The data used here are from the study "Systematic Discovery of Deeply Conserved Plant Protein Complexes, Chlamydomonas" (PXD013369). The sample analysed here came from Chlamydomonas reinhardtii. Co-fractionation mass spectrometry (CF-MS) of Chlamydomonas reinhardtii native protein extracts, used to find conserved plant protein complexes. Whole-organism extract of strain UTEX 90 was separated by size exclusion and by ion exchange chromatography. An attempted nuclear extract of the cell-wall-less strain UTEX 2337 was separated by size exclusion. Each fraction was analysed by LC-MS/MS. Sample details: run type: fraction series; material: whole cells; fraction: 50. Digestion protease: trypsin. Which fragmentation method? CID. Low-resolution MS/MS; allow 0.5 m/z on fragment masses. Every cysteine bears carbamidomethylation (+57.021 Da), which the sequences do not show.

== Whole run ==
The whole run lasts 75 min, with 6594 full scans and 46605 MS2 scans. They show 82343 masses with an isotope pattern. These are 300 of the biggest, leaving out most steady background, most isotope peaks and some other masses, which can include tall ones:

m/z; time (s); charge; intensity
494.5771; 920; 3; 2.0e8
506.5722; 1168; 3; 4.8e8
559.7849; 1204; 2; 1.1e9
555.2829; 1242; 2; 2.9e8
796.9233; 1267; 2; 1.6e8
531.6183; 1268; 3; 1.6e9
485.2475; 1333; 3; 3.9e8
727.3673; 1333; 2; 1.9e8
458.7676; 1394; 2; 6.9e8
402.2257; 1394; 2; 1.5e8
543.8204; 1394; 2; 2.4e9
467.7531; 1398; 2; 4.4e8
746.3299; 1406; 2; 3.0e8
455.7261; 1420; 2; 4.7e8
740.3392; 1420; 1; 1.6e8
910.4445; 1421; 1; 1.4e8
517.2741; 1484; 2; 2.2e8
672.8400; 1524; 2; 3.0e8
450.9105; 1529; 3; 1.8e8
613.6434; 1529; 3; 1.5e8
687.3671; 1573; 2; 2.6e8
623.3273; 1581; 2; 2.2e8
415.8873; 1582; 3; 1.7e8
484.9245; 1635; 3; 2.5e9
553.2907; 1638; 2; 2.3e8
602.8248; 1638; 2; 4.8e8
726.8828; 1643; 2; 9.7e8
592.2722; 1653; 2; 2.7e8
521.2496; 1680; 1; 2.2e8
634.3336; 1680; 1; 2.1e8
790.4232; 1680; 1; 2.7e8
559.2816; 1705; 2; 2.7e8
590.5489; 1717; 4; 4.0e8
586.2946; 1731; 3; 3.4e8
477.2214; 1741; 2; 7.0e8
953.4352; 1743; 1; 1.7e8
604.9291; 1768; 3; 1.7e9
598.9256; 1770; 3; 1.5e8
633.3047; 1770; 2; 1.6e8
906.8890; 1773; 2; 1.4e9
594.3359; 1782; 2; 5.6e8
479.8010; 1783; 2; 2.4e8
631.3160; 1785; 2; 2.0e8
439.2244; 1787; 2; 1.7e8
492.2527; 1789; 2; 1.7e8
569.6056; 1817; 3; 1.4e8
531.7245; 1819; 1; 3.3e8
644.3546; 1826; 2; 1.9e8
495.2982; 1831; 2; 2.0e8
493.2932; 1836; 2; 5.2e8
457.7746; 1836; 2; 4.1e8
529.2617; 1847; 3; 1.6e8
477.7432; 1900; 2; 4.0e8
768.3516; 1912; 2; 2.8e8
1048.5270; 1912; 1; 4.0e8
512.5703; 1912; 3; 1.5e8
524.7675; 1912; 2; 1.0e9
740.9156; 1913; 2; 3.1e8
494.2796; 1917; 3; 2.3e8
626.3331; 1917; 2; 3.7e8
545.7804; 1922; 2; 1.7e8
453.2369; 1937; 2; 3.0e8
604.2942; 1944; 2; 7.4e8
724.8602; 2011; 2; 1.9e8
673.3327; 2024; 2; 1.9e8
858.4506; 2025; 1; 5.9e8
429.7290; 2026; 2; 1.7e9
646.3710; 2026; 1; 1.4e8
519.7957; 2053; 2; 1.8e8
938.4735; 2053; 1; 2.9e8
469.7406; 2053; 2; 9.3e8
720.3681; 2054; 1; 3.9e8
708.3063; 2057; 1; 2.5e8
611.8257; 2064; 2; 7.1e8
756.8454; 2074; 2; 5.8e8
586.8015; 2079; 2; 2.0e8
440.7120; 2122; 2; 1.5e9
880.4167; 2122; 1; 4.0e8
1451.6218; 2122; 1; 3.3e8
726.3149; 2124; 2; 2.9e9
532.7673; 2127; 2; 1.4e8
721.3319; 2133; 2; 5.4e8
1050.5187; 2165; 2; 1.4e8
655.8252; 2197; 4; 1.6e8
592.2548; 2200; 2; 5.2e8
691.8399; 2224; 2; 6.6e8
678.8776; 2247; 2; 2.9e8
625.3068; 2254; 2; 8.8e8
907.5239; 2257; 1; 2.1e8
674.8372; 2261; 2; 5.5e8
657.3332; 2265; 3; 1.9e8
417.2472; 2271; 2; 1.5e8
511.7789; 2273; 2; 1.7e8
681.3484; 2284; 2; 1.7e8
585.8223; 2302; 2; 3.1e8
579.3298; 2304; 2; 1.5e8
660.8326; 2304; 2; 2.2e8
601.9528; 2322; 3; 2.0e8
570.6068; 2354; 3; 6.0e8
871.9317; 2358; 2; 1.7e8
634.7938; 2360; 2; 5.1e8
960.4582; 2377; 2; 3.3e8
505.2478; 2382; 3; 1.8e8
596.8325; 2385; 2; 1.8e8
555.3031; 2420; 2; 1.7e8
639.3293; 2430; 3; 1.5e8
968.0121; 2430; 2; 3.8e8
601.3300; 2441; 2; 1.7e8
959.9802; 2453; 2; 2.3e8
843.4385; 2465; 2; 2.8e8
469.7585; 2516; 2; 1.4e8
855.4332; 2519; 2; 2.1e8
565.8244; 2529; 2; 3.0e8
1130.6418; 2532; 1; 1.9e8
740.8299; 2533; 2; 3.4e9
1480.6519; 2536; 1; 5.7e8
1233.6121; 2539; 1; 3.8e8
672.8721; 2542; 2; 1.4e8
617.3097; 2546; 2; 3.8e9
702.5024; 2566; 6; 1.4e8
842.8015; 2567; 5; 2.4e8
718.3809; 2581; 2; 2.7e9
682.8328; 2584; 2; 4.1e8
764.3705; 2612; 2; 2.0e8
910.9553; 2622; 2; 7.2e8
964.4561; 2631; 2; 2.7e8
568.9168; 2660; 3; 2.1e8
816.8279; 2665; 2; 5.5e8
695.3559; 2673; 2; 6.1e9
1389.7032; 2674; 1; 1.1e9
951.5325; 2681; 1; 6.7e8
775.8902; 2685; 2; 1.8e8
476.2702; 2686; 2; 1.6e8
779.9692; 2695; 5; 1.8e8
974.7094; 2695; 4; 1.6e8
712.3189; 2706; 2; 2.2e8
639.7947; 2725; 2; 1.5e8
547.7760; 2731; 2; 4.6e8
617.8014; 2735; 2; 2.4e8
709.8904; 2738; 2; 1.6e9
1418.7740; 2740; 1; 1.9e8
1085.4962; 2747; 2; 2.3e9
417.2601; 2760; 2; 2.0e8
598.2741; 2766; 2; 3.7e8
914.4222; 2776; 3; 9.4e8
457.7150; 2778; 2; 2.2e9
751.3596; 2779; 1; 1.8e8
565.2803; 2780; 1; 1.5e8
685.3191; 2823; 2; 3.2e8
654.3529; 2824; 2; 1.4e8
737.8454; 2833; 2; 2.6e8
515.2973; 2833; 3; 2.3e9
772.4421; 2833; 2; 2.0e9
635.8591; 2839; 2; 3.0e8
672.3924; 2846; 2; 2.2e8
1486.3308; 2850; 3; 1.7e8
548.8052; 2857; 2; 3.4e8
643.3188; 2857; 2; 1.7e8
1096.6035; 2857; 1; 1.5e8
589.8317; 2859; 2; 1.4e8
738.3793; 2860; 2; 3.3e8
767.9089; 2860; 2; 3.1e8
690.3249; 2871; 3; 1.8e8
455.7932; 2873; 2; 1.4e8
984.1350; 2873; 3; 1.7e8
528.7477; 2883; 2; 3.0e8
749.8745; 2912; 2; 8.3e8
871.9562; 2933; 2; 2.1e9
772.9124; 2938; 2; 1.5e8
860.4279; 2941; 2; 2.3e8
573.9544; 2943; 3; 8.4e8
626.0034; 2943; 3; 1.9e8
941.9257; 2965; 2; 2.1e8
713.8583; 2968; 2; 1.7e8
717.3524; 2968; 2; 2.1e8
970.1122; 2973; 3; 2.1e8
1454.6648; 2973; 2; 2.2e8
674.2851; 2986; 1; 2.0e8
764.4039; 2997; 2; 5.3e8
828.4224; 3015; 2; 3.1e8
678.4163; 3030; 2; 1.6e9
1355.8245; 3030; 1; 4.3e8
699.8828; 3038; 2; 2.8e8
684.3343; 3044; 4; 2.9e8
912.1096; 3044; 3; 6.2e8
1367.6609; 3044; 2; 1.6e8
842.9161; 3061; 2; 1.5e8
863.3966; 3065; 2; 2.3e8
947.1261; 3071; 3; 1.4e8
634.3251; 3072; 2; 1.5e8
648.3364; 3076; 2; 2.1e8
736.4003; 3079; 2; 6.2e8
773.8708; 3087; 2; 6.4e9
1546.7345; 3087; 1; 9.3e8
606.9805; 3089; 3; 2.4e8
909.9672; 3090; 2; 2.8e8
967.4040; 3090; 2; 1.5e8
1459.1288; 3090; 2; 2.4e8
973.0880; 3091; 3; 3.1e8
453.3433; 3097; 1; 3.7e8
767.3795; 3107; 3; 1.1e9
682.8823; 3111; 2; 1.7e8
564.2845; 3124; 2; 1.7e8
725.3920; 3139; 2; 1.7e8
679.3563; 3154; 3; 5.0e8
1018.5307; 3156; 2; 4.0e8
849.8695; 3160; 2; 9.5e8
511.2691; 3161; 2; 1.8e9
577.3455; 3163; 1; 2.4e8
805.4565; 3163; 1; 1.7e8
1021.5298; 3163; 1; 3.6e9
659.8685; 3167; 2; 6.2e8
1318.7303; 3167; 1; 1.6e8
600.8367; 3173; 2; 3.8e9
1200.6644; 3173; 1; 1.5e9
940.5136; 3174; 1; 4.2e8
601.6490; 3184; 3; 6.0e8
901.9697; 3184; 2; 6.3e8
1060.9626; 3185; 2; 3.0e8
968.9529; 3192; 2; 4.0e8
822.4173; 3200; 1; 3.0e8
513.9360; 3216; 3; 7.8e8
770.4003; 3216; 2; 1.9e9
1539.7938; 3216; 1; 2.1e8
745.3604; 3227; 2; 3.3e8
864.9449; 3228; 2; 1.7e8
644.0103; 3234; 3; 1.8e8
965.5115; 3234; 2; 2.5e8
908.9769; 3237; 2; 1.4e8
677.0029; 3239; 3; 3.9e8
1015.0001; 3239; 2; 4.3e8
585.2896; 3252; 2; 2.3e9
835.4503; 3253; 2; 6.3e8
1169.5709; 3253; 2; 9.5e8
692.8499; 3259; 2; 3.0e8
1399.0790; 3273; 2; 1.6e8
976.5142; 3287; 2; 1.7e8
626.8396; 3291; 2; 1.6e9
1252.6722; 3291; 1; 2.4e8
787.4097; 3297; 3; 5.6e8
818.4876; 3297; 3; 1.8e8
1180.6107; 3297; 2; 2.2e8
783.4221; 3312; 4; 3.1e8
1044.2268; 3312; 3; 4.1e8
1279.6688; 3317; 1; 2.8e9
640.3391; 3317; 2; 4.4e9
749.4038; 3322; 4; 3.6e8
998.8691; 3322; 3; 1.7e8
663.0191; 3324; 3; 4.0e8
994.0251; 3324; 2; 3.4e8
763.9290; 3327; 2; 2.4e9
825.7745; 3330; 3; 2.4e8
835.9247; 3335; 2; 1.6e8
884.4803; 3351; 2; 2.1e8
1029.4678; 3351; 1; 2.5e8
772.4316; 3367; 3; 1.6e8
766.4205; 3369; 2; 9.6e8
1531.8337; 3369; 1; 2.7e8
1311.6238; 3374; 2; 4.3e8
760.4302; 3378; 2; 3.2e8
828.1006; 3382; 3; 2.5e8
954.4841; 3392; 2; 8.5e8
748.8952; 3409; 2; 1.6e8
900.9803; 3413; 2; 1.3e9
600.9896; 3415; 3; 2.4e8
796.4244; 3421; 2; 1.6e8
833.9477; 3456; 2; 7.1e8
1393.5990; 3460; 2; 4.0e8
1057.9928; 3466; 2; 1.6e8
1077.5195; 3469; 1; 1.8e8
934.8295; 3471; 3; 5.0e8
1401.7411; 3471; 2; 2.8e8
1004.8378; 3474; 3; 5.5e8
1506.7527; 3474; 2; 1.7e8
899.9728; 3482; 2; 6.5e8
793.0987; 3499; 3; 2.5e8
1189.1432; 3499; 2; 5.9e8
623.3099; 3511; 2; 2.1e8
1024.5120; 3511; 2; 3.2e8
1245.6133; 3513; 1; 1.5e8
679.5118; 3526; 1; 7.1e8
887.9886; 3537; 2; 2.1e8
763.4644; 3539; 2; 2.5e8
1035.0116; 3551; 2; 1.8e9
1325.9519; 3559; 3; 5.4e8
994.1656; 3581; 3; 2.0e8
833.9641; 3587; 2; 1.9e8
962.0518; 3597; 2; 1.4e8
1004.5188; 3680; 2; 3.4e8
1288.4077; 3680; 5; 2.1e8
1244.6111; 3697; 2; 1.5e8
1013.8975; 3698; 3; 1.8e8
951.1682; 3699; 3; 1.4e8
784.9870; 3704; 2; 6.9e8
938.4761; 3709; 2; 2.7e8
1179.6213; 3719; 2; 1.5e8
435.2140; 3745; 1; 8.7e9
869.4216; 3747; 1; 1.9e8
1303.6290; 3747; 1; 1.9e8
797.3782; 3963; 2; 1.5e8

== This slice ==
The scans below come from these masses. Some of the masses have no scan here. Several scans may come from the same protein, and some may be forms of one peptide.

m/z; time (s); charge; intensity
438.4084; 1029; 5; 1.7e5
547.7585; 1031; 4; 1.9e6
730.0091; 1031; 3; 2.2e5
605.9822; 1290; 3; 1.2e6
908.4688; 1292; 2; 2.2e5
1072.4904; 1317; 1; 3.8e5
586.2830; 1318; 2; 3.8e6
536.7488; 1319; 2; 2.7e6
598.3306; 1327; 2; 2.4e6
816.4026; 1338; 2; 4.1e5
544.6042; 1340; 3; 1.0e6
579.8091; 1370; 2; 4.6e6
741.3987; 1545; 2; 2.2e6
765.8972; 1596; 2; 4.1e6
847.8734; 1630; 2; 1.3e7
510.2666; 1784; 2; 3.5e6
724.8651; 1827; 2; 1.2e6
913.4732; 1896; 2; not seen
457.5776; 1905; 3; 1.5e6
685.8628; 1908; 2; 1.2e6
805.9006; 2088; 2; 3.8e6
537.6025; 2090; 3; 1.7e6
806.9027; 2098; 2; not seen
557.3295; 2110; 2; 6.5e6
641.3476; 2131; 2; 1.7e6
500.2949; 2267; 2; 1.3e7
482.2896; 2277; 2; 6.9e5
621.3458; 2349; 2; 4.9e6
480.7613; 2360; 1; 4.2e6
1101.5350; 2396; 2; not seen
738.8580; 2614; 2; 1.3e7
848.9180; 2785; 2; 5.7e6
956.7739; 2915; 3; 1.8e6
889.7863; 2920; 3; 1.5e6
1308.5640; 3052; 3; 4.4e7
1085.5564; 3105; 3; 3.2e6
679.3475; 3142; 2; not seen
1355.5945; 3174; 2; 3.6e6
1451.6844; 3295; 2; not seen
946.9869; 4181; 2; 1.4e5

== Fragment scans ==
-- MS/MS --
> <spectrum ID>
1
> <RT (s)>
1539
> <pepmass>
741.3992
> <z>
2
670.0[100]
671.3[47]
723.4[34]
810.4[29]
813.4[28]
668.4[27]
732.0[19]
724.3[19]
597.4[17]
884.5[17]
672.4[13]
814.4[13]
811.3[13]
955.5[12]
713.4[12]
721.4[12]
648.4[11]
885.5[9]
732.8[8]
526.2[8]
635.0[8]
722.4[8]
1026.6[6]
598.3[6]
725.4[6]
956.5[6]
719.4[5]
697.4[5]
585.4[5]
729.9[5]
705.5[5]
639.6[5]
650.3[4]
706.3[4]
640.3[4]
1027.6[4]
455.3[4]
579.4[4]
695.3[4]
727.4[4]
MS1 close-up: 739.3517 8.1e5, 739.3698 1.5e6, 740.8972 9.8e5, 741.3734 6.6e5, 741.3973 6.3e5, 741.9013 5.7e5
Peak labels: y7 at 671.3, y9 at 813.4, y10 at 884.5, y11 at 955.5, y12 at 1026.6, y16++ at 670.0, y17++ at 705.5, b6 at 455.3, b7 at 526.2, b8 at 597.4, b9 at 668.4, b11 at 810.4, b8-H2O at 579.4, b9-H2O at 650.3, b10-H2O at 721.4, p-H2O++ at 732.0, b8 13C at 598.3, y7 13C at 672.4, b11 13C at 811.3, y9 13C at 814.4, y10 13C at 885.5, y11 13C at 956.5, y12 13C at 1027.6
Sequence: AAPGSAAAAAAPVSAAAR as its M+1 isotope, probability 0.90
From: FHA domain-containing protein (CHLRE_03g152450v5, A0A2K3DVT6)

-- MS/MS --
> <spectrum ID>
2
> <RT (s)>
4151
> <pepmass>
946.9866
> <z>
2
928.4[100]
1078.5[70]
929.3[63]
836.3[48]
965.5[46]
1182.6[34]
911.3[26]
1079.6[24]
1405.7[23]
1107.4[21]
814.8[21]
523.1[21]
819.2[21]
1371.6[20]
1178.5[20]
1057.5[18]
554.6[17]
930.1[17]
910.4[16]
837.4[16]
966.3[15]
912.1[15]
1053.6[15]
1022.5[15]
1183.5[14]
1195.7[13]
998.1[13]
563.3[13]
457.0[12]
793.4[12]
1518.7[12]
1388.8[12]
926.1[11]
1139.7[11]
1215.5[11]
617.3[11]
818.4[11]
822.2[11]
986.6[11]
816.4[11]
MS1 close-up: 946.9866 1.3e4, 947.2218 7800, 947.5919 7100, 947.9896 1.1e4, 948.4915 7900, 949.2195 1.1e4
Peak labels: y8 at 836.3, y9 at 965.5, y10 at 1078.5, y13 at 1405.7, b8 at 928.4, b9 at 1057.5, b11 at 1215.5, b13 at 1371.6, y8-H2O at 818.4, b8-H2O at 910.4, b8-NH3 at 911.3, y14 or b14 at 1518.7, y8 13C at 837.4, b8 13C at 929.3, y10 13C at 1079.6
Sequence: EMNIDLVIEGTGVFIDK, probability 0.90
From: Glyceraldehyde-3-phosphate dehydrogenase A, chloroplastic (GAPA, P50362)

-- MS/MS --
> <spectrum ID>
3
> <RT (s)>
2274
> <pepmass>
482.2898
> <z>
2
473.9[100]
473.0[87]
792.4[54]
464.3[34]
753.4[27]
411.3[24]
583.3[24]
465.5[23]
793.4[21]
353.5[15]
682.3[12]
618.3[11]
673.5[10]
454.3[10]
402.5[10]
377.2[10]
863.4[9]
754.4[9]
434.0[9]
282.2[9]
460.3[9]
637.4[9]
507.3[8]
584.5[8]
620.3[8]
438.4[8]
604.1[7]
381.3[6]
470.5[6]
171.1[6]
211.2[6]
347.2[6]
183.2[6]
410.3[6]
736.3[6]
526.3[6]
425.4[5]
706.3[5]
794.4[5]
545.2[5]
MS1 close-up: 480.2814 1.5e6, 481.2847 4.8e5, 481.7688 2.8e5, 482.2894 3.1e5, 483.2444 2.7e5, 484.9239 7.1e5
Peak labels: y4 at 526.3, y5 at 583.3, y6 at 682.3, y7 at 753.4, y7++ at 377.2, y8++ at 434.0, b2 at 211.2, b3 at 282.2, b4 at 381.3, b5 at 438.4, y7-NH3 at 736.3, a2 at 183.2, a5 at 410.3, p-H2O++ at 473.0, y5 13C at 584.5, y7 13C at 754.4
Sequence: PLAVGHTLR, probability 0.99
From: FHA domain-containing protein (CHLRE_03g152450v5, A0A2K3DVT6)

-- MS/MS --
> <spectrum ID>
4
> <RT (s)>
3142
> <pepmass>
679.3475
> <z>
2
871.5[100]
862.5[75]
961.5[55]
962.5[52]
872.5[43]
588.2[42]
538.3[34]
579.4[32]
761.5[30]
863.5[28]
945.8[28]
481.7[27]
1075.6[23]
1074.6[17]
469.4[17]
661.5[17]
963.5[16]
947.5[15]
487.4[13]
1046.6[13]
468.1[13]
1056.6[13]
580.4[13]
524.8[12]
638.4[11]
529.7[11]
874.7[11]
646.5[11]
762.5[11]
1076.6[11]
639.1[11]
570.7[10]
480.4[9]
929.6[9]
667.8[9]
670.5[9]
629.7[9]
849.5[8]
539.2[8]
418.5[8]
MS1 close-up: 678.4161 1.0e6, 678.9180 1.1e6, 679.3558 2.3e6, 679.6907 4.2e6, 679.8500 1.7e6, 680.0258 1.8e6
Peak labels: y4 at 480.4, y7 at 871.5, y9 at 1056.6, y10++ at 579.4, b5 at 487.4, b5-H2O at 469.4, b9-H2O at 961.5, p-H2O++ at 670.5, y7 13C at 872.5
Sequence: SLTGQPFFTFGR, probability 0.90
From: FHA domain-containing protein (CHLRE_03g152450v5, A0A2K3DVT6)

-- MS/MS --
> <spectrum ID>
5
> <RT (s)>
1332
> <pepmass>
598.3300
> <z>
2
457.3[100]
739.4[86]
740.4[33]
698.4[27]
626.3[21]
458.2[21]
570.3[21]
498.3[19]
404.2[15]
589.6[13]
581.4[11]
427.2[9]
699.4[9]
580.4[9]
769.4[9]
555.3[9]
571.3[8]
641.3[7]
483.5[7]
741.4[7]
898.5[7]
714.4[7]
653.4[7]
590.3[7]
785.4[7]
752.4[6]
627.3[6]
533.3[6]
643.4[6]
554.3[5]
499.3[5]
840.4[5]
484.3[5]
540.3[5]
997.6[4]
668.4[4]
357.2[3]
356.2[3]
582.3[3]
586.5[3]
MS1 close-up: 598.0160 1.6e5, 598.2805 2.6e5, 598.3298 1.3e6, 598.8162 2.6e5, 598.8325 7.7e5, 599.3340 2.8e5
Peak labels: y4 at 457.3, y5 at 570.3, y6 at 641.3, y7 at 698.4, y8 at 769.4, y9 at 840.4, b5 at 356.2, b6 at 427.2, b7 at 498.3, b8 at 555.3, b9 at 626.3, b10 at 739.4, y8-NH3 at 752.4, p-H2O++ at 589.6, y4 13C at 458.2, b7 13C at 499.3, y5 13C at 571.3, b9 13C at 627.3, y7 13C at 699.4, b10 13C at 740.4
Sequence: AAAAAAAGAIPGQR, probability 0.90
From: FHA domain-containing protein (CHLRE_03g152450v5, A0A2K3DVT6)

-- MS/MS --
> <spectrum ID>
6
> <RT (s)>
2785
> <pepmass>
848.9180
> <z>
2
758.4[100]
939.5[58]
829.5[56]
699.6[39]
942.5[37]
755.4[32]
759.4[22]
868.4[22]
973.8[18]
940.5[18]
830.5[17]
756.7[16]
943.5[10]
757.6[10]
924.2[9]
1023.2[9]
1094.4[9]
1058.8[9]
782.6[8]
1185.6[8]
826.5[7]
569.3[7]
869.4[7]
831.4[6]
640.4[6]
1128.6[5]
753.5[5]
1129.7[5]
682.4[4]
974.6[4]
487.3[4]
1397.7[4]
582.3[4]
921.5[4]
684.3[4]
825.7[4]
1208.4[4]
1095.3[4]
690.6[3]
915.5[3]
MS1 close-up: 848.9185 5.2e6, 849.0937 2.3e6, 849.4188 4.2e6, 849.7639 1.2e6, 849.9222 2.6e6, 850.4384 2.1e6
Peak labels: y8 at 758.4, y9 at 829.5, y10 at 942.5, y11 at 1128.6, y12 at 1185.6, y14 at 1397.7, y14++ at 699.6, y15++ at 756.7, b6 at 569.3, b7 at 755.4, b8 at 868.4, b9 at 939.5, b9-H2O at 921.5, y8 13C at 759.4, y9 13C at 830.5, b8 13C at 869.4, b9 13C at 940.5, y10 13C at 943.5
Sequence: IADPDGWLAPGSAAAER, probability 0.90
From: FHA domain-containing protein (CHLRE_03g152450v5, A0A2K3DVT6)

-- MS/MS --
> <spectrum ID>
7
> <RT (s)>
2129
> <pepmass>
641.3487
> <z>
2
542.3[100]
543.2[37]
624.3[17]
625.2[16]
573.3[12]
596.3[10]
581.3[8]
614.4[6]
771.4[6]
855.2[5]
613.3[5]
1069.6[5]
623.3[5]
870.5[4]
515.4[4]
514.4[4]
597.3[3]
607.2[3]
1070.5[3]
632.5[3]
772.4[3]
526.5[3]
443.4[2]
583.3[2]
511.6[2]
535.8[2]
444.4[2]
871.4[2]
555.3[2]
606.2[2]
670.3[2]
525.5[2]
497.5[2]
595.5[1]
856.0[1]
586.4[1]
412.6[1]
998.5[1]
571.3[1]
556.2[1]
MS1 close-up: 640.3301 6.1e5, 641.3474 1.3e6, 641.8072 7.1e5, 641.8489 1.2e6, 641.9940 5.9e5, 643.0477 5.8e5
Peak labels: y5 at 583.3, y7 at 771.4, y8 at 870.5, y10 at 1069.6, p-H2O++ at 632.5, y7 13C at 772.4, y8 13C at 871.4, y10 13C at 1070.5
Sequence: VIAQVTSAMYAK, probability 0.85
From: FHA domain-containing protein (CHLRE_03g152450v5, A0A2K3DVT6)

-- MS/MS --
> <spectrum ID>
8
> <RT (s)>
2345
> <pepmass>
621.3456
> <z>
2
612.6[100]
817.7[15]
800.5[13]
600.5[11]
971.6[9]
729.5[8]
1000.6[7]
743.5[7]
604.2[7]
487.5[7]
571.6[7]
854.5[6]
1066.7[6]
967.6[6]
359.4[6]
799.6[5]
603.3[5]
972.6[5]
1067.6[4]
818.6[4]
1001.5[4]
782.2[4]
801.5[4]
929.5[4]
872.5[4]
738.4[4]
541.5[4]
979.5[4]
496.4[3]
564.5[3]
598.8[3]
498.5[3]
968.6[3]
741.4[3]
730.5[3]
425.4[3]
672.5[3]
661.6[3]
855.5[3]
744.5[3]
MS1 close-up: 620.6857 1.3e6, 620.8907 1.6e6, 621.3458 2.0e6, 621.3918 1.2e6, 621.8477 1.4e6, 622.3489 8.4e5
Peak labels: y3 at 359.4, y4 at 487.5, y5 at 600.5, y6 at 729.5, y7 at 800.5, y8 at 929.5, y9 at 1000.6, b10 at 1067.6, b4-NH3 at 425.4, b5-NH3 at 496.4, b7-NH3 at 738.4, b9-NH3 at 979.5, p-H2O++ at 612.6, y6 13C at 730.5, y7 13C at 801.5, y9 13C at 1001.5
Sequence: QLAEAELQLAR, probability 0.99
From: FHA domain-containing protein (CHLRE_03g152450v5, A0A2K3DVT6)

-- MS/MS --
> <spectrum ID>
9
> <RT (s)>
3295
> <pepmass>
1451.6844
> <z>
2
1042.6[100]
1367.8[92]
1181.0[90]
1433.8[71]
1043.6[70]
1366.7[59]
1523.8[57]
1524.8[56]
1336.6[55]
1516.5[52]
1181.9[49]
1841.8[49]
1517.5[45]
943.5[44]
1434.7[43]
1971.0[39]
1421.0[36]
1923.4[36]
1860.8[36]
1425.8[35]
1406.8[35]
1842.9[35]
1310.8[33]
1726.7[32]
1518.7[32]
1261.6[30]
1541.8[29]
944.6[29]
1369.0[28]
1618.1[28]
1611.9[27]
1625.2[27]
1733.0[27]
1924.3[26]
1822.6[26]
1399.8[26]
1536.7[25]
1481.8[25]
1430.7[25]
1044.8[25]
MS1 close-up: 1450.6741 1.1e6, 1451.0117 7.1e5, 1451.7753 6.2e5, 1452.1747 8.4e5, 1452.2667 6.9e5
Peak labels: y10 at 943.5, y11 at 1042.6, y15 at 1366.7, y16 at 1481.8, y10 13C at 944.6, y11 13C at 1043.6
Sequence: QAFEVEVEEDDEDGPAVVQDAALAAAGR as its M+1 isotope, probability 0.60
From: FHA domain-containing protein (CHLRE_03g152450v5, A0A2K3DVT6), if the peptide is right

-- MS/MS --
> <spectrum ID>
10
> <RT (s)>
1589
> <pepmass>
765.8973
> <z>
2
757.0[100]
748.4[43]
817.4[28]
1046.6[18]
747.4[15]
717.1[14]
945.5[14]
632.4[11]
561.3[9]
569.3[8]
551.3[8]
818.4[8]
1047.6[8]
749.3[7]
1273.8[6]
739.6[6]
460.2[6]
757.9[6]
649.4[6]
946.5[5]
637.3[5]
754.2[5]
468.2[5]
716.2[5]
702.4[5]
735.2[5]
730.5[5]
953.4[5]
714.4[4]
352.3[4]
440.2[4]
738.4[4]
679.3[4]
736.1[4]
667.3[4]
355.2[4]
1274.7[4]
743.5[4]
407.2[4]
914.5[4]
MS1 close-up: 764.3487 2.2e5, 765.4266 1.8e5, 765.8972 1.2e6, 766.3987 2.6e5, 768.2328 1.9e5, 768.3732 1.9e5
Peak labels: y4 at 460.2, y5 at 561.3, y6 at 632.4, y8 at 817.4, y9 at 945.5, y10 at 1046.6, y13 at 1273.8, y13++ at 637.3, b7 at 714.4, b4-NH3 at 355.2, b5-NH3 at 468.2, b6-NH3 at 569.3, b10-NH3 at 953.4, p-H2O++ at 757.0, y8 13C at 818.4, y9 13C at 946.5, y10 13C at 1047.6, y13 13C at 1274.7
Sequence: QEGGLTQGQATTLAR, probability 0.99
From: FHA domain-containing protein (CHLRE_03g152450v5, A0A2K3DVT6)

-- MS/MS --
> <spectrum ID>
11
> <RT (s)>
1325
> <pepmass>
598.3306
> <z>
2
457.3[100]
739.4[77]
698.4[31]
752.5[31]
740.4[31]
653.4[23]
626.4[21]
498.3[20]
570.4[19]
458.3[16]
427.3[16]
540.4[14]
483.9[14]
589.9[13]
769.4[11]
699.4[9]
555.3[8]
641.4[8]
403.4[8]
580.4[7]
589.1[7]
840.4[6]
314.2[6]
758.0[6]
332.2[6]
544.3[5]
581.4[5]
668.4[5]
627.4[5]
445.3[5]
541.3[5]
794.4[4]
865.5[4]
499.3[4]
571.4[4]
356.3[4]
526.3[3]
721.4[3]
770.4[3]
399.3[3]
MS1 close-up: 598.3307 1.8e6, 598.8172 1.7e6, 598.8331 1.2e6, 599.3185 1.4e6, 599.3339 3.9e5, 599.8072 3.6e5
The same precursor as scan 5 and at about the same time. The peaks in common include that scan's b9, b10, y4, y5, y6, y7, y8 and y9.
Peak labels: y4 at 457.3, y5 at 570.4, y6 at 641.4, y7 at 698.4, y8 at 769.4, y9 at 840.4, b5 at 356.3, b6 at 427.3, b7 at 498.3, b8 at 555.3, b9 at 626.4, b10 at 739.4, y8-NH3 at 752.5, b10-H2O at 721.4, a6 at 399.3, a12 at 865.5, y4 13C at 458.3, b7 13C at 499.3, y5 13C at 571.4, b9 13C at 627.4, y7 13C at 699.4, b10 13C at 740.4, y8 13C at 770.4
Sequence: AAAAAAAGAIPGQR, probability 0.90
From: FHA domain-containing protein (CHLRE_03g152450v5, A0A2K3DVT6)

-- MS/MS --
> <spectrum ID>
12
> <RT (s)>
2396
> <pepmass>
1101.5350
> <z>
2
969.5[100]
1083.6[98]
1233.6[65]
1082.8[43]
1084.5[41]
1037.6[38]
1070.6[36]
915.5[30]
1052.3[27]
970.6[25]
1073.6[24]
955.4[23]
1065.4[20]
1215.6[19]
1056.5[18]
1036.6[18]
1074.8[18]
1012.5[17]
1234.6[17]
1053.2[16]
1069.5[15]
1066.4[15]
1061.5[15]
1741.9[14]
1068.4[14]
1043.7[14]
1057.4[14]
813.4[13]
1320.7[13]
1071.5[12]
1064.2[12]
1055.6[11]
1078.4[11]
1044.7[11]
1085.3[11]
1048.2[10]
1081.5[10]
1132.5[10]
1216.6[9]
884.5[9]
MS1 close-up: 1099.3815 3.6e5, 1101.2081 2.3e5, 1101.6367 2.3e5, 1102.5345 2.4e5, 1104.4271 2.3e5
Peak labels: y11 at 969.5, y12 at 1070.6, b11 at 1061.5, b12 at 1132.5, b13 at 1233.6, b19 at 1741.9, b13-H2O at 1215.6, y11 13C at 970.6, y12 13C at 1071.5, b13 13C at 1234.6
Sequence: AAAAALMAEM(+15.99)NATPSGPAVATGGR, probability 0.35; else AAAAALM(+15.99)AEMNATPSGPAVATGGR, probability 0.20
The site of the modification is ambiguous.
From: FHA domain-containing protein (CHLRE_03g152450v5, A0A2K3DVT6), if the peptide is right

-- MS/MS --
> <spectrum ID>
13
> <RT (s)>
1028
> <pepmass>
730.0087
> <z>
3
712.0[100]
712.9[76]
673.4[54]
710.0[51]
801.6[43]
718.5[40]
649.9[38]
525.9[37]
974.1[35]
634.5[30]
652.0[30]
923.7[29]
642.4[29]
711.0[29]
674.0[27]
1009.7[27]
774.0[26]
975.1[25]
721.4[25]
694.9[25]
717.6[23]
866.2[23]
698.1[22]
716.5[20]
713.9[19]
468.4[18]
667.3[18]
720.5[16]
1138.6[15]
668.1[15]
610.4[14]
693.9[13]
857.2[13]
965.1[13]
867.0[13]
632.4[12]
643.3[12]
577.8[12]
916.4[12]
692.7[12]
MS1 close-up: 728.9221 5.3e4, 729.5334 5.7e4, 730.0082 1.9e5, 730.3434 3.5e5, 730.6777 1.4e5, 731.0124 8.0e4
Peak labels: y8 at 642.4, y10++ at 468.4, y11++ at 525.9, y13++ at 652.0, y14++ at 716.5, y16++ at 801.6, y17++ at 866.2, y17+++ at 577.8, y18++ at 923.7, y19++ at 974.1, y19+++ at 649.9, y20++ at 1009.7, y20+++ at 673.4, b11 at 1138.6, b14++ at 774.0, y19-H2O++ at 965.1, y8 13C at 643.3
Sequence: GLATDEGLEHDDRHPAAGGGGR, probability 0.90
From: FHA domain-containing protein (CHLRE_03g152450v5, A0A2K3DVT6)

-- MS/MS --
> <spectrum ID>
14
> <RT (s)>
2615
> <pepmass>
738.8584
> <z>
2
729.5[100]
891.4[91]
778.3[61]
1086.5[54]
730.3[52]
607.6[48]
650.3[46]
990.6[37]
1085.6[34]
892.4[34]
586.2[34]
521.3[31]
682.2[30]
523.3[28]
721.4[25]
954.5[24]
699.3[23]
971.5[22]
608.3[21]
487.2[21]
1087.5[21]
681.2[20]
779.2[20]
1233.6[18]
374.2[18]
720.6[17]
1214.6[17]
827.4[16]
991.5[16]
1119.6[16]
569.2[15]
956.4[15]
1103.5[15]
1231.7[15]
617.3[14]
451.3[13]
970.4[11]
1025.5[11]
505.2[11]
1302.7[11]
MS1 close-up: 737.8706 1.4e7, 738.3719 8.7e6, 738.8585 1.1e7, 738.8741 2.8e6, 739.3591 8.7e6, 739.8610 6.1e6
Peak labels: y3 at 374.2, y4 at 521.3, y5 at 650.3, y6 at 778.3, y7 at 891.4, y8 at 990.6, y9 at 1119.6, y10 at 1233.6, y10++ at 617.3, b4 at 487.2, b5 at 586.2, b6 at 699.3, b7 at 827.4, b8 at 956.4, b9 at 1103.5, b11 at 1302.7, b5-NH3 at 569.2, b10-NH3 at 1214.6, y11++ or b6-NH3 at 682.2, p-H2O++ at 729.5, y6 13C at 779.2, y7 13C at 892.4, y8 13C at 991.5
Sequence: NENEVLQEFQAR, probability 0.99
From: Prefoldin subunit 2 (CHLRE_07g342250v5, A0A2K3DKL0)

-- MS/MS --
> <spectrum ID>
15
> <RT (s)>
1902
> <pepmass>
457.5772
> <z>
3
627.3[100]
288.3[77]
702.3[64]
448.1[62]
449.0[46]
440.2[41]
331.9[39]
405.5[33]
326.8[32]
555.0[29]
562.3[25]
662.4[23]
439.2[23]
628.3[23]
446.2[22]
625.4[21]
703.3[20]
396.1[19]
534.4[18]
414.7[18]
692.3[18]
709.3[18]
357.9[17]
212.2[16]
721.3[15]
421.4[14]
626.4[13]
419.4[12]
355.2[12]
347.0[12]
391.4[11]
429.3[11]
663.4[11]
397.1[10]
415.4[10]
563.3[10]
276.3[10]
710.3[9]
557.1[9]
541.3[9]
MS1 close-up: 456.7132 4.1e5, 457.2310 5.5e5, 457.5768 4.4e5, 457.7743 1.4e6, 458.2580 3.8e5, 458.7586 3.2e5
Peak labels: y4 at 448.1, y5 at 562.3, y6 at 709.3, y6++ at 355.2, y7++ at 419.4, b5 at 534.4, b6 at 662.4, b6++ at 331.9, b7++ at 405.5, y6-NH3 at 692.3, y5 13C at 563.3, b6 13C at 663.4, y6 13C at 710.3
Sequence: LHAVLQFNGDTR, probability 0.99
From: FHA domain-containing protein (CHLRE_03g152450v5, A0A2K3DVT6)

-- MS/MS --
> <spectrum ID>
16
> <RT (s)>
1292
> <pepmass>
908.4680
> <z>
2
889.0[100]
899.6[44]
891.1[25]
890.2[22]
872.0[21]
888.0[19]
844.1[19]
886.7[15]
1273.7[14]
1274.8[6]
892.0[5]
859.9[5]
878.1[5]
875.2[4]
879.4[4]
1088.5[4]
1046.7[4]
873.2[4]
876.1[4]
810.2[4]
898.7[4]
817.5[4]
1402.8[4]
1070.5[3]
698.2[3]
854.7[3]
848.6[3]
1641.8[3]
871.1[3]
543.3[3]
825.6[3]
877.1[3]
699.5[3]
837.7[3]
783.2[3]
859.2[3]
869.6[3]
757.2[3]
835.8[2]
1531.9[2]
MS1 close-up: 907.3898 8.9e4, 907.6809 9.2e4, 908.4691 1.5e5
Relative to scan 10, this peptide measures about 285.14 Da heavier. Recurring here: that scan's y8, y10 and y13.
Peak labels: y8 at 817.5, y10 at 1046.7, y13 at 1273.7, y14 at 1402.8, y16++ at 844.1, b4 at 543.3, b16 at 1641.8, p-H2O++ at 899.6, y13 13C at 1274.8
Sequence: ERQEGGLTQGQATTLAR, probability 0.90
From: FHA domain-containing protein (CHLRE_03g152450v5, A0A2K3DVT6)

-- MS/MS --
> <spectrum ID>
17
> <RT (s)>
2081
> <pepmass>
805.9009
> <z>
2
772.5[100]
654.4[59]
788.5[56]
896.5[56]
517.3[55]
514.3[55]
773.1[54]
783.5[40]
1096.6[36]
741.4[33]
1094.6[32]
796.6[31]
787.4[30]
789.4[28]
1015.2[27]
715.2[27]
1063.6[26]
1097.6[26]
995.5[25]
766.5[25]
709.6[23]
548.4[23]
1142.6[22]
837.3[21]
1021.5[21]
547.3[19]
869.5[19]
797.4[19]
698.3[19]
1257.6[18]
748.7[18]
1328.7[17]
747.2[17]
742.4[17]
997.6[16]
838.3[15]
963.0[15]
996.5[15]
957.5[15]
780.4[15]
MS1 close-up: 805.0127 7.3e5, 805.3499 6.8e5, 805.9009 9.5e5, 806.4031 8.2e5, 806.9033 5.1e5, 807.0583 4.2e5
Peak labels: y5 at 517.3, y6 at 654.4, y7 at 783.5, y8 at 896.5, y9 at 995.5, y10 at 1142.6, y11 at 1257.6, y12 at 1328.7, b7 at 715.2, b9 at 957.5, b10 at 1094.6, b7-NH3 at 698.3, p-H2O++ at 796.6, y9 13C at 996.5
Sequence: NPAADFVLEHPSASR, probability 0.99
From: FHA domain-containing protein (CHLRE_03g152450v5, A0A2K3DVT6)

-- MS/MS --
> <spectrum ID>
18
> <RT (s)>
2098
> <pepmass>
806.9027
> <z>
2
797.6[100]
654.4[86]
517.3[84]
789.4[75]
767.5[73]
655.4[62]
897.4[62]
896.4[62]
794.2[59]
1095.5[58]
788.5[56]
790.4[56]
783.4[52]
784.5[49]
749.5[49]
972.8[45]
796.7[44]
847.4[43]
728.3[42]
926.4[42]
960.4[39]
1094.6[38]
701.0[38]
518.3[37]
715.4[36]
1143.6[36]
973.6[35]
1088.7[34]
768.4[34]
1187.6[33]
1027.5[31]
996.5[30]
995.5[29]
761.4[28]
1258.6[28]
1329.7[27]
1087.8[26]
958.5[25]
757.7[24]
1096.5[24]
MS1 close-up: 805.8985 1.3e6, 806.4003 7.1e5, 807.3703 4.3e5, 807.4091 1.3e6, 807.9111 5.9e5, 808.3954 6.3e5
Peak labels: y5 at 517.3, y6 at 654.4, y7 at 783.4, y8 at 896.4, y9 at 995.5, b7 at 715.4, b10 at 1094.6, p-H2O++ at 796.7, y5 13C at 518.3
Sequence: NPAADFVLEHPSASR as its M+2 isotope, probability 0.90
From: FHA domain-containing protein (CHLRE_03g152450v5, A0A2K3DVT6)

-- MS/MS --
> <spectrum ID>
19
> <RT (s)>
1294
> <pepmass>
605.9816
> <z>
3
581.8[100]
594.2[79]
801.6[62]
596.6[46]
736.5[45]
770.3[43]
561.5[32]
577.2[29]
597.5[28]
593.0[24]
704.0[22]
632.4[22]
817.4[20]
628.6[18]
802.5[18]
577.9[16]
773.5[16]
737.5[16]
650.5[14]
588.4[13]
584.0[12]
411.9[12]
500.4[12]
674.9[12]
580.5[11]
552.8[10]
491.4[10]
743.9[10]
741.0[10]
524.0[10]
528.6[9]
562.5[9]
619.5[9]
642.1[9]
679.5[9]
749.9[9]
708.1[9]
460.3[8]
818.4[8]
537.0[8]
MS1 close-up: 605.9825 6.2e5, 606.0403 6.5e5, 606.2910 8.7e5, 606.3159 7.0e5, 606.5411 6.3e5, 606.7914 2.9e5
Against scan 10, this peptide measures about 285.14 Da heavier. Shared peaks include that scan's y4, y5, y6 and y8.
Peak labels: y4 at 460.3, y5 at 561.5, y6 at 632.4, y8 at 817.4, y10++ at 524.0, y11++ at 580.5, b7 at 770.3, b9++ at 500.4, b11++ at 593.0, b12++ or y13-H2O++ at 628.6, y5 13C at 562.5, y8 13C at 818.4
Sequence: ERQEGGLTQGQATTLAR, probability 0.90
From: FHA domain-containing protein (CHLRE_03g152450v5, A0A2K3DVT6)

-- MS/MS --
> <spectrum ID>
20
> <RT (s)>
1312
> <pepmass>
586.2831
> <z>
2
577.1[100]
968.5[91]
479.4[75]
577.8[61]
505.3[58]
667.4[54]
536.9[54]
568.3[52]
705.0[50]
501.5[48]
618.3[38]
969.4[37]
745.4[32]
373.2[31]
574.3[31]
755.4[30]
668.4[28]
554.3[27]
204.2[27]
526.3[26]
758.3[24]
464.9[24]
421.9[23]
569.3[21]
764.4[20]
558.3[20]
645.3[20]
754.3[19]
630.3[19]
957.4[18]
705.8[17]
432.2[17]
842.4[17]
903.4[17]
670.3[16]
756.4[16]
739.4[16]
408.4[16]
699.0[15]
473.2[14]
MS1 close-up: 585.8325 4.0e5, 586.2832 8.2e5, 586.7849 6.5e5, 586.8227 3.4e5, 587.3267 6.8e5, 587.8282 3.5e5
Peak labels: y2 at 204.2, y5 at 505.3, y6 at 618.3, y7 at 755.4, y8 at 842.4, y8++ at 421.9, y9 at 957.4, y9++ at 479.4, y10++ at 536.9, b5 at 554.3, b6 at 667.4, b7 at 754.3, b9 at 968.5, a5 at 526.3, p-H2O++ at 577.1, b6 13C at 668.4, y7 13C at 756.4, b9 13C at 969.4
Sequence: VDDSHISVDGK, probability 0.99
From: Glyceraldehyde-3-phosphate dehydrogenase A, chloroplastic (GAPA, P50362)

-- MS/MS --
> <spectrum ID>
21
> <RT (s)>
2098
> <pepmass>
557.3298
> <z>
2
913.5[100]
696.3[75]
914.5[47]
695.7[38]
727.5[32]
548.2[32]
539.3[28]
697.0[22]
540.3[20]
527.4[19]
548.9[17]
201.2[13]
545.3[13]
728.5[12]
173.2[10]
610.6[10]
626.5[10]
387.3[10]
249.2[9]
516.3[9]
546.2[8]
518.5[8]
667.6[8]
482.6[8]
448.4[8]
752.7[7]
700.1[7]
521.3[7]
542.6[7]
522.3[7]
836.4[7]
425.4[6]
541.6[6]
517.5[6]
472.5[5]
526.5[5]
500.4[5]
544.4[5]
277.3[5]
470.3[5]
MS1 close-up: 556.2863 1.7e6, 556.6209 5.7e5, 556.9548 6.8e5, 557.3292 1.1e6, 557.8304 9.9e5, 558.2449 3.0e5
Peak labels: y5 at 527.4, y6 at 626.5, y7 at 727.5, y9 at 913.5, b2 at 201.2, b4 at 387.3, y9-H2O++ at 448.4, b5-H2O at 470.3, b9-H2O at 836.4, a2 at 173.2, p-H2O++ at 548.2, y7 13C at 728.5, y9 13C at 914.5
Sequence: TVGETVPAVLK, probability 0.90
From: Prefoldin subunit 2 (CHLRE_07g342250v5, A0A2K3DKL0)

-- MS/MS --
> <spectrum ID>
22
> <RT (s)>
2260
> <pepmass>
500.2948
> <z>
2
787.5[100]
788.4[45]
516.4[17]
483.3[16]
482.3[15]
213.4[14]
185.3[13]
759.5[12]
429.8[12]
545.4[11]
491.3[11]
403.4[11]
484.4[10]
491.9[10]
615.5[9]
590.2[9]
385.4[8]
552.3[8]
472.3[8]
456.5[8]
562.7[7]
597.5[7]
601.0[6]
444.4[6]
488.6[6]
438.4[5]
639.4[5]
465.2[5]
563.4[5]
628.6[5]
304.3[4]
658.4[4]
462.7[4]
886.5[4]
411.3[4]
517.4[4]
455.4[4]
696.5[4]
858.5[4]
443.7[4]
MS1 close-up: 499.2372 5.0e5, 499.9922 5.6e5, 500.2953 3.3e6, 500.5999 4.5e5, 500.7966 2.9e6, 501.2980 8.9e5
Peak labels: y2 at 304.3, y3 at 403.4, y4 at 516.4, y5 at 615.5, y7 at 787.5, y8 at 886.5, b2 at 213.4, b7 at 696.5, a2 at 185.3, a5 at 456.5, p-H2O++ at 491.3, y4 13C at 517.4, y7 13C at 788.4
Sequence: LVGDVLVER, probability 0.99
From: Prefoldin subunit 2 (CHLRE_07g342250v5, A0A2K3DKL0)

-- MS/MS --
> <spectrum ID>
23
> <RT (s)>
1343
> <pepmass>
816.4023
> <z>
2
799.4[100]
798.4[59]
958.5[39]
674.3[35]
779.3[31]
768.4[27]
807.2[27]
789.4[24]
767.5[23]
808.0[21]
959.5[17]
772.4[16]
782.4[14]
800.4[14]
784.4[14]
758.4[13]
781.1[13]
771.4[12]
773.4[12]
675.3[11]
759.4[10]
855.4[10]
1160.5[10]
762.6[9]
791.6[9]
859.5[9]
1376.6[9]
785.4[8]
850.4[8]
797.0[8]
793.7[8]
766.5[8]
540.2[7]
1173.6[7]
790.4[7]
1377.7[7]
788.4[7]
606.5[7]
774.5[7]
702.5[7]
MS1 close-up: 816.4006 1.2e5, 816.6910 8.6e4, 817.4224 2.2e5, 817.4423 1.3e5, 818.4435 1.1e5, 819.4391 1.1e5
Peak labels: y8 at 788.4, y9 at 859.5, y10 at 958.5, y12 at 1160.5, y14 at 1376.6, b6 at 674.3, b11 at 1173.6, y8-NH3 at 771.4, p-H2O++ at 807.2, b6 13C at 675.3, y10 13C at 959.5, y14 13C at 1377.7
Sequence: VRSESDVAAEEAAAAR, probability 0.90
From: Prefoldin subunit 2 (CHLRE_07g342250v5, A0A2K3DKL0)

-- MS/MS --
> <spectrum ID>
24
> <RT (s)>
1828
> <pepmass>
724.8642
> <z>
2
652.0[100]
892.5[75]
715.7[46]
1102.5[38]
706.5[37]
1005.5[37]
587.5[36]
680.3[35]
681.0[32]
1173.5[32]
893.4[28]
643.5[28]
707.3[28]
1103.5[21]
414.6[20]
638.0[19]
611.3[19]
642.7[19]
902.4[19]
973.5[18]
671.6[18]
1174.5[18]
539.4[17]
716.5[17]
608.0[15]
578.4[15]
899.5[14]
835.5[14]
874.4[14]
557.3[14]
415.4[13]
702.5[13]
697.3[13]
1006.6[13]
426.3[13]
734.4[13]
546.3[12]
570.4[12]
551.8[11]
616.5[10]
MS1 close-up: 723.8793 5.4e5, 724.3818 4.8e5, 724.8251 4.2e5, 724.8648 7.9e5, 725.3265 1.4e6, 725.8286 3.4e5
Peak labels: y8 at 734.4, y9 at 835.5, y10 at 892.5, y11 at 1005.5, b6 at 557.3, y10-H2O at 874.4, b5-H2O at 426.3, b6-H2O at 539.4, b8-H2O at 697.3, p-H2O++ at 715.7, y10 13C at 893.4, y11 13C at 1006.6
Sequence: SEGGLLGTSASEAAAK, probability 0.90
From: Uncharacterized protein (CHLRE_16g685277v5, A8JA80)

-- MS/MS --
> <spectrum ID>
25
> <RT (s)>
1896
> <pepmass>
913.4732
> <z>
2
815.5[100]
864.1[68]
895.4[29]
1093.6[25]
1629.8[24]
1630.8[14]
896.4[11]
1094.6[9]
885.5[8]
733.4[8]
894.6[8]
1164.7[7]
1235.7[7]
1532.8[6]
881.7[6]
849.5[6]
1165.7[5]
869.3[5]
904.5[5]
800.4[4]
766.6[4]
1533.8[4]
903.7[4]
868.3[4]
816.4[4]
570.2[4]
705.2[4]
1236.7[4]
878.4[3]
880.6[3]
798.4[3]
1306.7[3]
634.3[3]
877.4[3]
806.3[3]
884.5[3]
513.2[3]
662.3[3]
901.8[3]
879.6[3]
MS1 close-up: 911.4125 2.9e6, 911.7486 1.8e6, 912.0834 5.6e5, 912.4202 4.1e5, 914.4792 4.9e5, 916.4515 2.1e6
Peak labels: y5 at 513.2, y6 at 570.2, y13 at 1093.6, y14 at 1164.7, y15 at 1235.7, y16 at 1306.7, y18 at 1532.8, y19 at 1629.8, y19++ at 815.5, y20++ at 864.1, b7 at 662.3, b8 at 733.4, b10-NH3 at 884.5, a7 at 634.3, p-H2O++ at 904.5, y13 13C at 1094.6, y14 13C at 1165.7, y15 13C at 1236.7, y18 13C at 1533.8, y19 13C at 1630.8
Sequence: VPPPEAAAPAAAAAAGPGPDK, probability 0.99
From: FHA domain-containing protein (CHLRE_03g152450v5, A0A2K3DVT6)

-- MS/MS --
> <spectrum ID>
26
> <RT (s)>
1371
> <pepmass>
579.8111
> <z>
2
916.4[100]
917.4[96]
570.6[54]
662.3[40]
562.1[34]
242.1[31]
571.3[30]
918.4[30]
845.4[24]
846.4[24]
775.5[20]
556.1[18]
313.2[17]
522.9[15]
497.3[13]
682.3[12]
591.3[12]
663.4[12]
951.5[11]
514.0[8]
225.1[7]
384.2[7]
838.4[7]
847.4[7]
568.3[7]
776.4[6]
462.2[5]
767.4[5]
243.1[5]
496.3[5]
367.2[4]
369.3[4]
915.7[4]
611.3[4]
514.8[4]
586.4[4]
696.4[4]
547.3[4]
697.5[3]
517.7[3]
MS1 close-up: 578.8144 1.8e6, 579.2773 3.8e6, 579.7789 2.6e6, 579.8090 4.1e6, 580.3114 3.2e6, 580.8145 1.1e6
Peak labels: y4 at 462.2, y5 at 591.3, y6 at 662.3, y7 at 775.5, y8 at 846.4, y9 at 917.4, b2 at 242.1, b3 at 313.2, b4 at 384.2, b5 at 497.3, b6 at 568.3, b2-NH3 at 225.1, b4-NH3 at 367.2, p-H2O++ at 570.6, y6 13C at 663.4, y7 13C at 776.4, y8 13C at 847.4, y9 13C at 918.4
Sequence: LQAAIAEESAR, probability 0.99
From: FHA domain-containing protein (CHLRE_03g152450v5, A0A2K3DVT6)

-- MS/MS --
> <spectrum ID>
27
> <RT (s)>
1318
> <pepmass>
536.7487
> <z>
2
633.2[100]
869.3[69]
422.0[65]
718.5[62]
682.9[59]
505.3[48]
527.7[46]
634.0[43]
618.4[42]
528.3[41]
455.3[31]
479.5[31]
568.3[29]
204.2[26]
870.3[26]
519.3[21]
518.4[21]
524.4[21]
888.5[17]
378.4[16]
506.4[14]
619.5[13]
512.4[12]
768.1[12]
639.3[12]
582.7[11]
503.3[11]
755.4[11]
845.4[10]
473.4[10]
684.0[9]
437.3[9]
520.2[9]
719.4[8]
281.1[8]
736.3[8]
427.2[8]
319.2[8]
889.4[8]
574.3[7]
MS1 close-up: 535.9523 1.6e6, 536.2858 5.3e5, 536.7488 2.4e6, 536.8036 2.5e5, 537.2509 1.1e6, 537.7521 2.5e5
Against scan 20, this peptide measures about 99.07 Da lighter. The two peak together, so the shorter may have broken off the longer in the ion source. The peaks in common include scan 20's y2, y5, y6, y7, y8++ and y9++. Moved by the same mass: that scan's b5 to 455.3 (b4 here), b6 to 568.3 (b5 here), b9 to 869.3 (b8 here).
Peak labels: y2 at 204.2, y3 at 319.2, y5 at 505.3, y6 at 618.4, y7 at 755.4, y7++ at 378.4, y8++ at 422.0, y9++ at 479.5, b4 at 455.3, b5 at 568.3, b8 at 869.3, b4-H2O at 437.3, b7-H2O at 736.3, a4 at 427.2, p-H2O++ at 527.7, y5 13C at 506.4, y6 13C at 619.5, b8 13C at 870.3
Sequence: DDSHISVDGK, probability 0.99
From: Glyceraldehyde-3-phosphate dehydrogenase A, chloroplastic (GAPA, P50362)

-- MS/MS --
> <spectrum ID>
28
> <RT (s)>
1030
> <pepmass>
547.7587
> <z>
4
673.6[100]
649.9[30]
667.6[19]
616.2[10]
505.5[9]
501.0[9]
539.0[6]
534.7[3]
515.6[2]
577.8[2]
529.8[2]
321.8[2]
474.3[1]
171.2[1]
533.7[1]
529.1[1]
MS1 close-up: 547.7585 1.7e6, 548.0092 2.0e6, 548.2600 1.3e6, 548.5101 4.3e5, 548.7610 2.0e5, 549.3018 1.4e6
The same neutral mass as scan 13, at another charge and at about the same time. The peaks in common include scan 13's y17+++, y19+++ and y20+++.
Peak labels: y6 at 474.3, y15+++ at 515.6, y16+++ at 534.7, y17+++ at 577.8, y19+++ at 649.9, y20+++ at 673.6, b2 at 171.2, y18+++ or a7 at 616.2
Sequence: GLATDEGLEHDDRHPAAGGGGR, probability 0.90
From: FHA domain-containing protein (CHLRE_03g152450v5, A0A2K3DVT6)

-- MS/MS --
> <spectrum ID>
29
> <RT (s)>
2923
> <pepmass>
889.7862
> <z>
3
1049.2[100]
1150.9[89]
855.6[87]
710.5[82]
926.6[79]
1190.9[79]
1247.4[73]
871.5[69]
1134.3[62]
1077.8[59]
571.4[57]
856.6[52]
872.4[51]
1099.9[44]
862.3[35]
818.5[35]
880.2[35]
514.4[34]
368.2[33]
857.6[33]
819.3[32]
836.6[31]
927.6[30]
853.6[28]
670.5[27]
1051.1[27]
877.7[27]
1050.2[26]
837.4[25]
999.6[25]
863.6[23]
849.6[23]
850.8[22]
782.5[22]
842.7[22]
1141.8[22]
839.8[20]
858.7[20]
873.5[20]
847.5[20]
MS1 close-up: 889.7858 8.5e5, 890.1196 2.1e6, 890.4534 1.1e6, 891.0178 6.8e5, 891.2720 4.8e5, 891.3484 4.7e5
Peak labels: y4 at 514.4, y5 at 571.4, y6 at 670.5, y8 at 855.6, y9 at 926.6, y27++ at 1150.9, b5 at 368.2, b23++ at 871.5, b26++ at 999.6, b27++ at 1049.2, b28++ at 1077.8, b29++ at 1134.3, b30++ at 1190.9, b31++ at 1247.4, y27-H2O++ at 1141.8, y8 13C at 856.6, y9 13C at 927.6
Sequence: AAPGAPGGSSQSGGGGGGSSGSIAGQVGLIIR, probability 0.60
From: FHA domain-containing protein (CHLRE_03g152450v5, A0A2K3DVT6), if the peptide is right

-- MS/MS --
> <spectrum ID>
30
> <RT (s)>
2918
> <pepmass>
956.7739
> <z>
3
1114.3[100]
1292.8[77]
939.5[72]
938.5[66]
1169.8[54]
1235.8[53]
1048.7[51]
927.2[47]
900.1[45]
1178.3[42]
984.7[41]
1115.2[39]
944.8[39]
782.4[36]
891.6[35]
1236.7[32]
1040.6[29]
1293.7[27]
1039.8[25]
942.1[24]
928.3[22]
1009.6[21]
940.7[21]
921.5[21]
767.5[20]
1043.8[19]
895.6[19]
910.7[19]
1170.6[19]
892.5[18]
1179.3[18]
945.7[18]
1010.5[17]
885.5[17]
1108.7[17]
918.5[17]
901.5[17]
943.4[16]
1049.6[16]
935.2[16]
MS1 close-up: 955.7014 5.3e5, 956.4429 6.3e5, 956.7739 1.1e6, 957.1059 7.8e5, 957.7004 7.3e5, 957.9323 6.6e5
Peak labels: y7 at 782.4, y8 at 895.6, y9 at 1009.6, y10 at 1108.7, y13++ at 767.5, y15++ at 891.6, y16++ at 927.2, y17++ at 984.7, y18++ at 1048.7, y19++ at 1114.3, y20++ at 1178.3, y21++ at 1235.8, y22++ at 1292.8, y23+++ at 900.1, b18++ at 1043.8, y9 13C at 1010.5
Sequence: LGLNDQMQDATFHQCVNLGAYESQK as its M+1 isotope, probability 0.80; else LGLN(+0.98)DQMQDATFHQCVNLGAYESQK, probability 0.10
Either deamidation, or the instrument picked a heavier isotope.
From: Uncharacterized protein (CHLRE_16g685277v5, A8JA80)

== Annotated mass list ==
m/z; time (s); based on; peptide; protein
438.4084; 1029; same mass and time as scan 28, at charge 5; GLATDEGLEHDDRHPAAGGGGR; FHA domain-containing protein (A0A2K3DVT6)
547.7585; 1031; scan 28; GLATDEGLEHDDRHPAAGGGGR; FHA domain-containing protein (A0A2K3DVT6)
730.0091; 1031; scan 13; GLATDEGLEHDDRHPAAGGGGR; FHA domain-containing protein (A0A2K3DVT6)
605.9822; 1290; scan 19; ERQEGGLTQGQATTLAR; FHA domain-containing protein (A0A2K3DVT6)
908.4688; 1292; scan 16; ERQEGGLTQGQATTLAR; FHA domain-containing protein (A0A2K3DVT6)
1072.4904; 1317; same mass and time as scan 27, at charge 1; DDSHISVDGK; GAPA
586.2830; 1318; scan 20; VDDSHISVDGK; GAPA
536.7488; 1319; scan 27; DDSHISVDGK; GAPA
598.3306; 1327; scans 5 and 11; AAAAAAAGAIPGQR; FHA domain-containing protein (A0A2K3DVT6)
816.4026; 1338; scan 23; VRSESDVAAEEAAAAR; Prefoldin subunit 2 (A0A2K3DKL0)
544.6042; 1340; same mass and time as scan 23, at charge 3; VRSESDVAAEEAAAAR; Prefoldin subunit 2 (A0A2K3DKL0)
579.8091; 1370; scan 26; LQAAIAEESAR; FHA domain-containing protein (A0A2K3DVT6)
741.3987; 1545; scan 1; AAPGSAAAAAAPVSAAAR as its M+1 isotope; FHA domain-containing protein (A0A2K3DVT6)
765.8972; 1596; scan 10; QEGGLTQGQATTLAR; FHA domain-containing protein (A0A2K3DVT6)
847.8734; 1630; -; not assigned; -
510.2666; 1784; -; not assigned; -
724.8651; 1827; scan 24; SEGGLLGTSASEAAAK; Uncharacterized protein (A8JA80)
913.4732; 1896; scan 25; VPPPEAAAPAAAAAAGPGPDK; FHA domain-containing protein (A0A2K3DVT6)
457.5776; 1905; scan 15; LHAVLQFNGDTR; FHA domain-containing protein (A0A2K3DVT6)
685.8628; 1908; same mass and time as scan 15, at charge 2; LHAVLQFNGDTR; FHA domain-containing protein (A0A2K3DVT6)
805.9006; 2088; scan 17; NPAADFVLEHPSASR; FHA domain-containing protein (A0A2K3DVT6)
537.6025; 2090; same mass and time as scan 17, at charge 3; NPAADFVLEHPSASR; FHA domain-containing protein (A0A2K3DVT6)
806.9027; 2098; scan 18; NPAADFVLEHPSASR as its M+2 isotope; FHA domain-containing protein (A0A2K3DVT6)
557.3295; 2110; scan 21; TVGETVPAVLK; Prefoldin subunit 2 (A0A2K3DKL0)
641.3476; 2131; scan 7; VIAQVTSAMYAK; FHA domain-containing protein (A0A2K3DVT6)
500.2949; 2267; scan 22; LVGDVLVER; Prefoldin subunit 2 (A0A2K3DKL0)
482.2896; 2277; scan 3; PLAVGHTLR; FHA domain-containing protein (A0A2K3DVT6)
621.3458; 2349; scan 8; QLAEAELQLAR; FHA domain-containing protein (A0A2K3DVT6)
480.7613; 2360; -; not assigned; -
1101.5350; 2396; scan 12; AAAAALMAEM(+15.99)NATPSGPAVATGGR (only a guess); FHA domain-containing protein (A0A2K3DVT6), if the peptide is right
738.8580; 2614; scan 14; NENEVLQEFQAR; Prefoldin subunit 2 (A0A2K3DKL0)
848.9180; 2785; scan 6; IADPDGWLAPGSAAAER; FHA domain-containing protein (A0A2K3DVT6)
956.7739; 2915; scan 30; LGLNDQMQDATFHQCVNLGAYESQK as its M+1 isotope (uncertain); Uncharacterized protein (A8JA80)
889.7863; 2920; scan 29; AAPGAPGGSSQSGGGGGGSSGSIAGQVGLIIR (uncertain); FHA domain-containing protein (A0A2K3DVT6), if the peptide is right
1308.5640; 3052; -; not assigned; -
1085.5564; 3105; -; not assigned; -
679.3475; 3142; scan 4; SLTGQPFFTFGR; FHA domain-containing protein (A0A2K3DVT6)
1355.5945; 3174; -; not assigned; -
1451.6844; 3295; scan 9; QAFEVEVEEDDEDGPAVVQDAALAAAGR as its M+1 isotope (uncertain); FHA domain-containing protein (A0A2K3DVT6), if the peptide is right
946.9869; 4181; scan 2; EMNIDLVIEGTGVFIDK; GAPA

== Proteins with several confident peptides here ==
- Scans 1, 3, 4, 5, 6, 7, 8, 10, 11, 13, 15, 16, 17, 18, 19, 25, 26 and 28: 14 peptides of FHA domain-containing protein (CHLRE_03g152450v5, A0A2K3DVT6). These scans cover residues 120-133, 136-147, 214-252, 279-287, 412-428, 549-559, 670-680, 687-703, 769-789, 836-853 and 878-899 of its 961 residues. Scans 9, 12 and 29 may belong here too.
- Scans 2, 20 and 27: 3 peptides of Glyceraldehyde-3-phosphate dehydrogenase A, chloroplastic (GAPA, P50362). These scans cover residues 98-108 and 125-141 of its 374 residues.
- Scans 14, 21, 22 and 23: 4 peptides of Prefoldin subunit 2 (CHLRE_07g342250v5, A0A2K3DKL0). These scans cover residues 7-18, 58-77 and 111-126 of its 145 residues.
- Scans 24 and 30: 2 peptides of Uncharacterized protein (CHLRE_16g685277v5, A8JA80). These scans cover residues 150-165 and 239-263 of its 438 residues.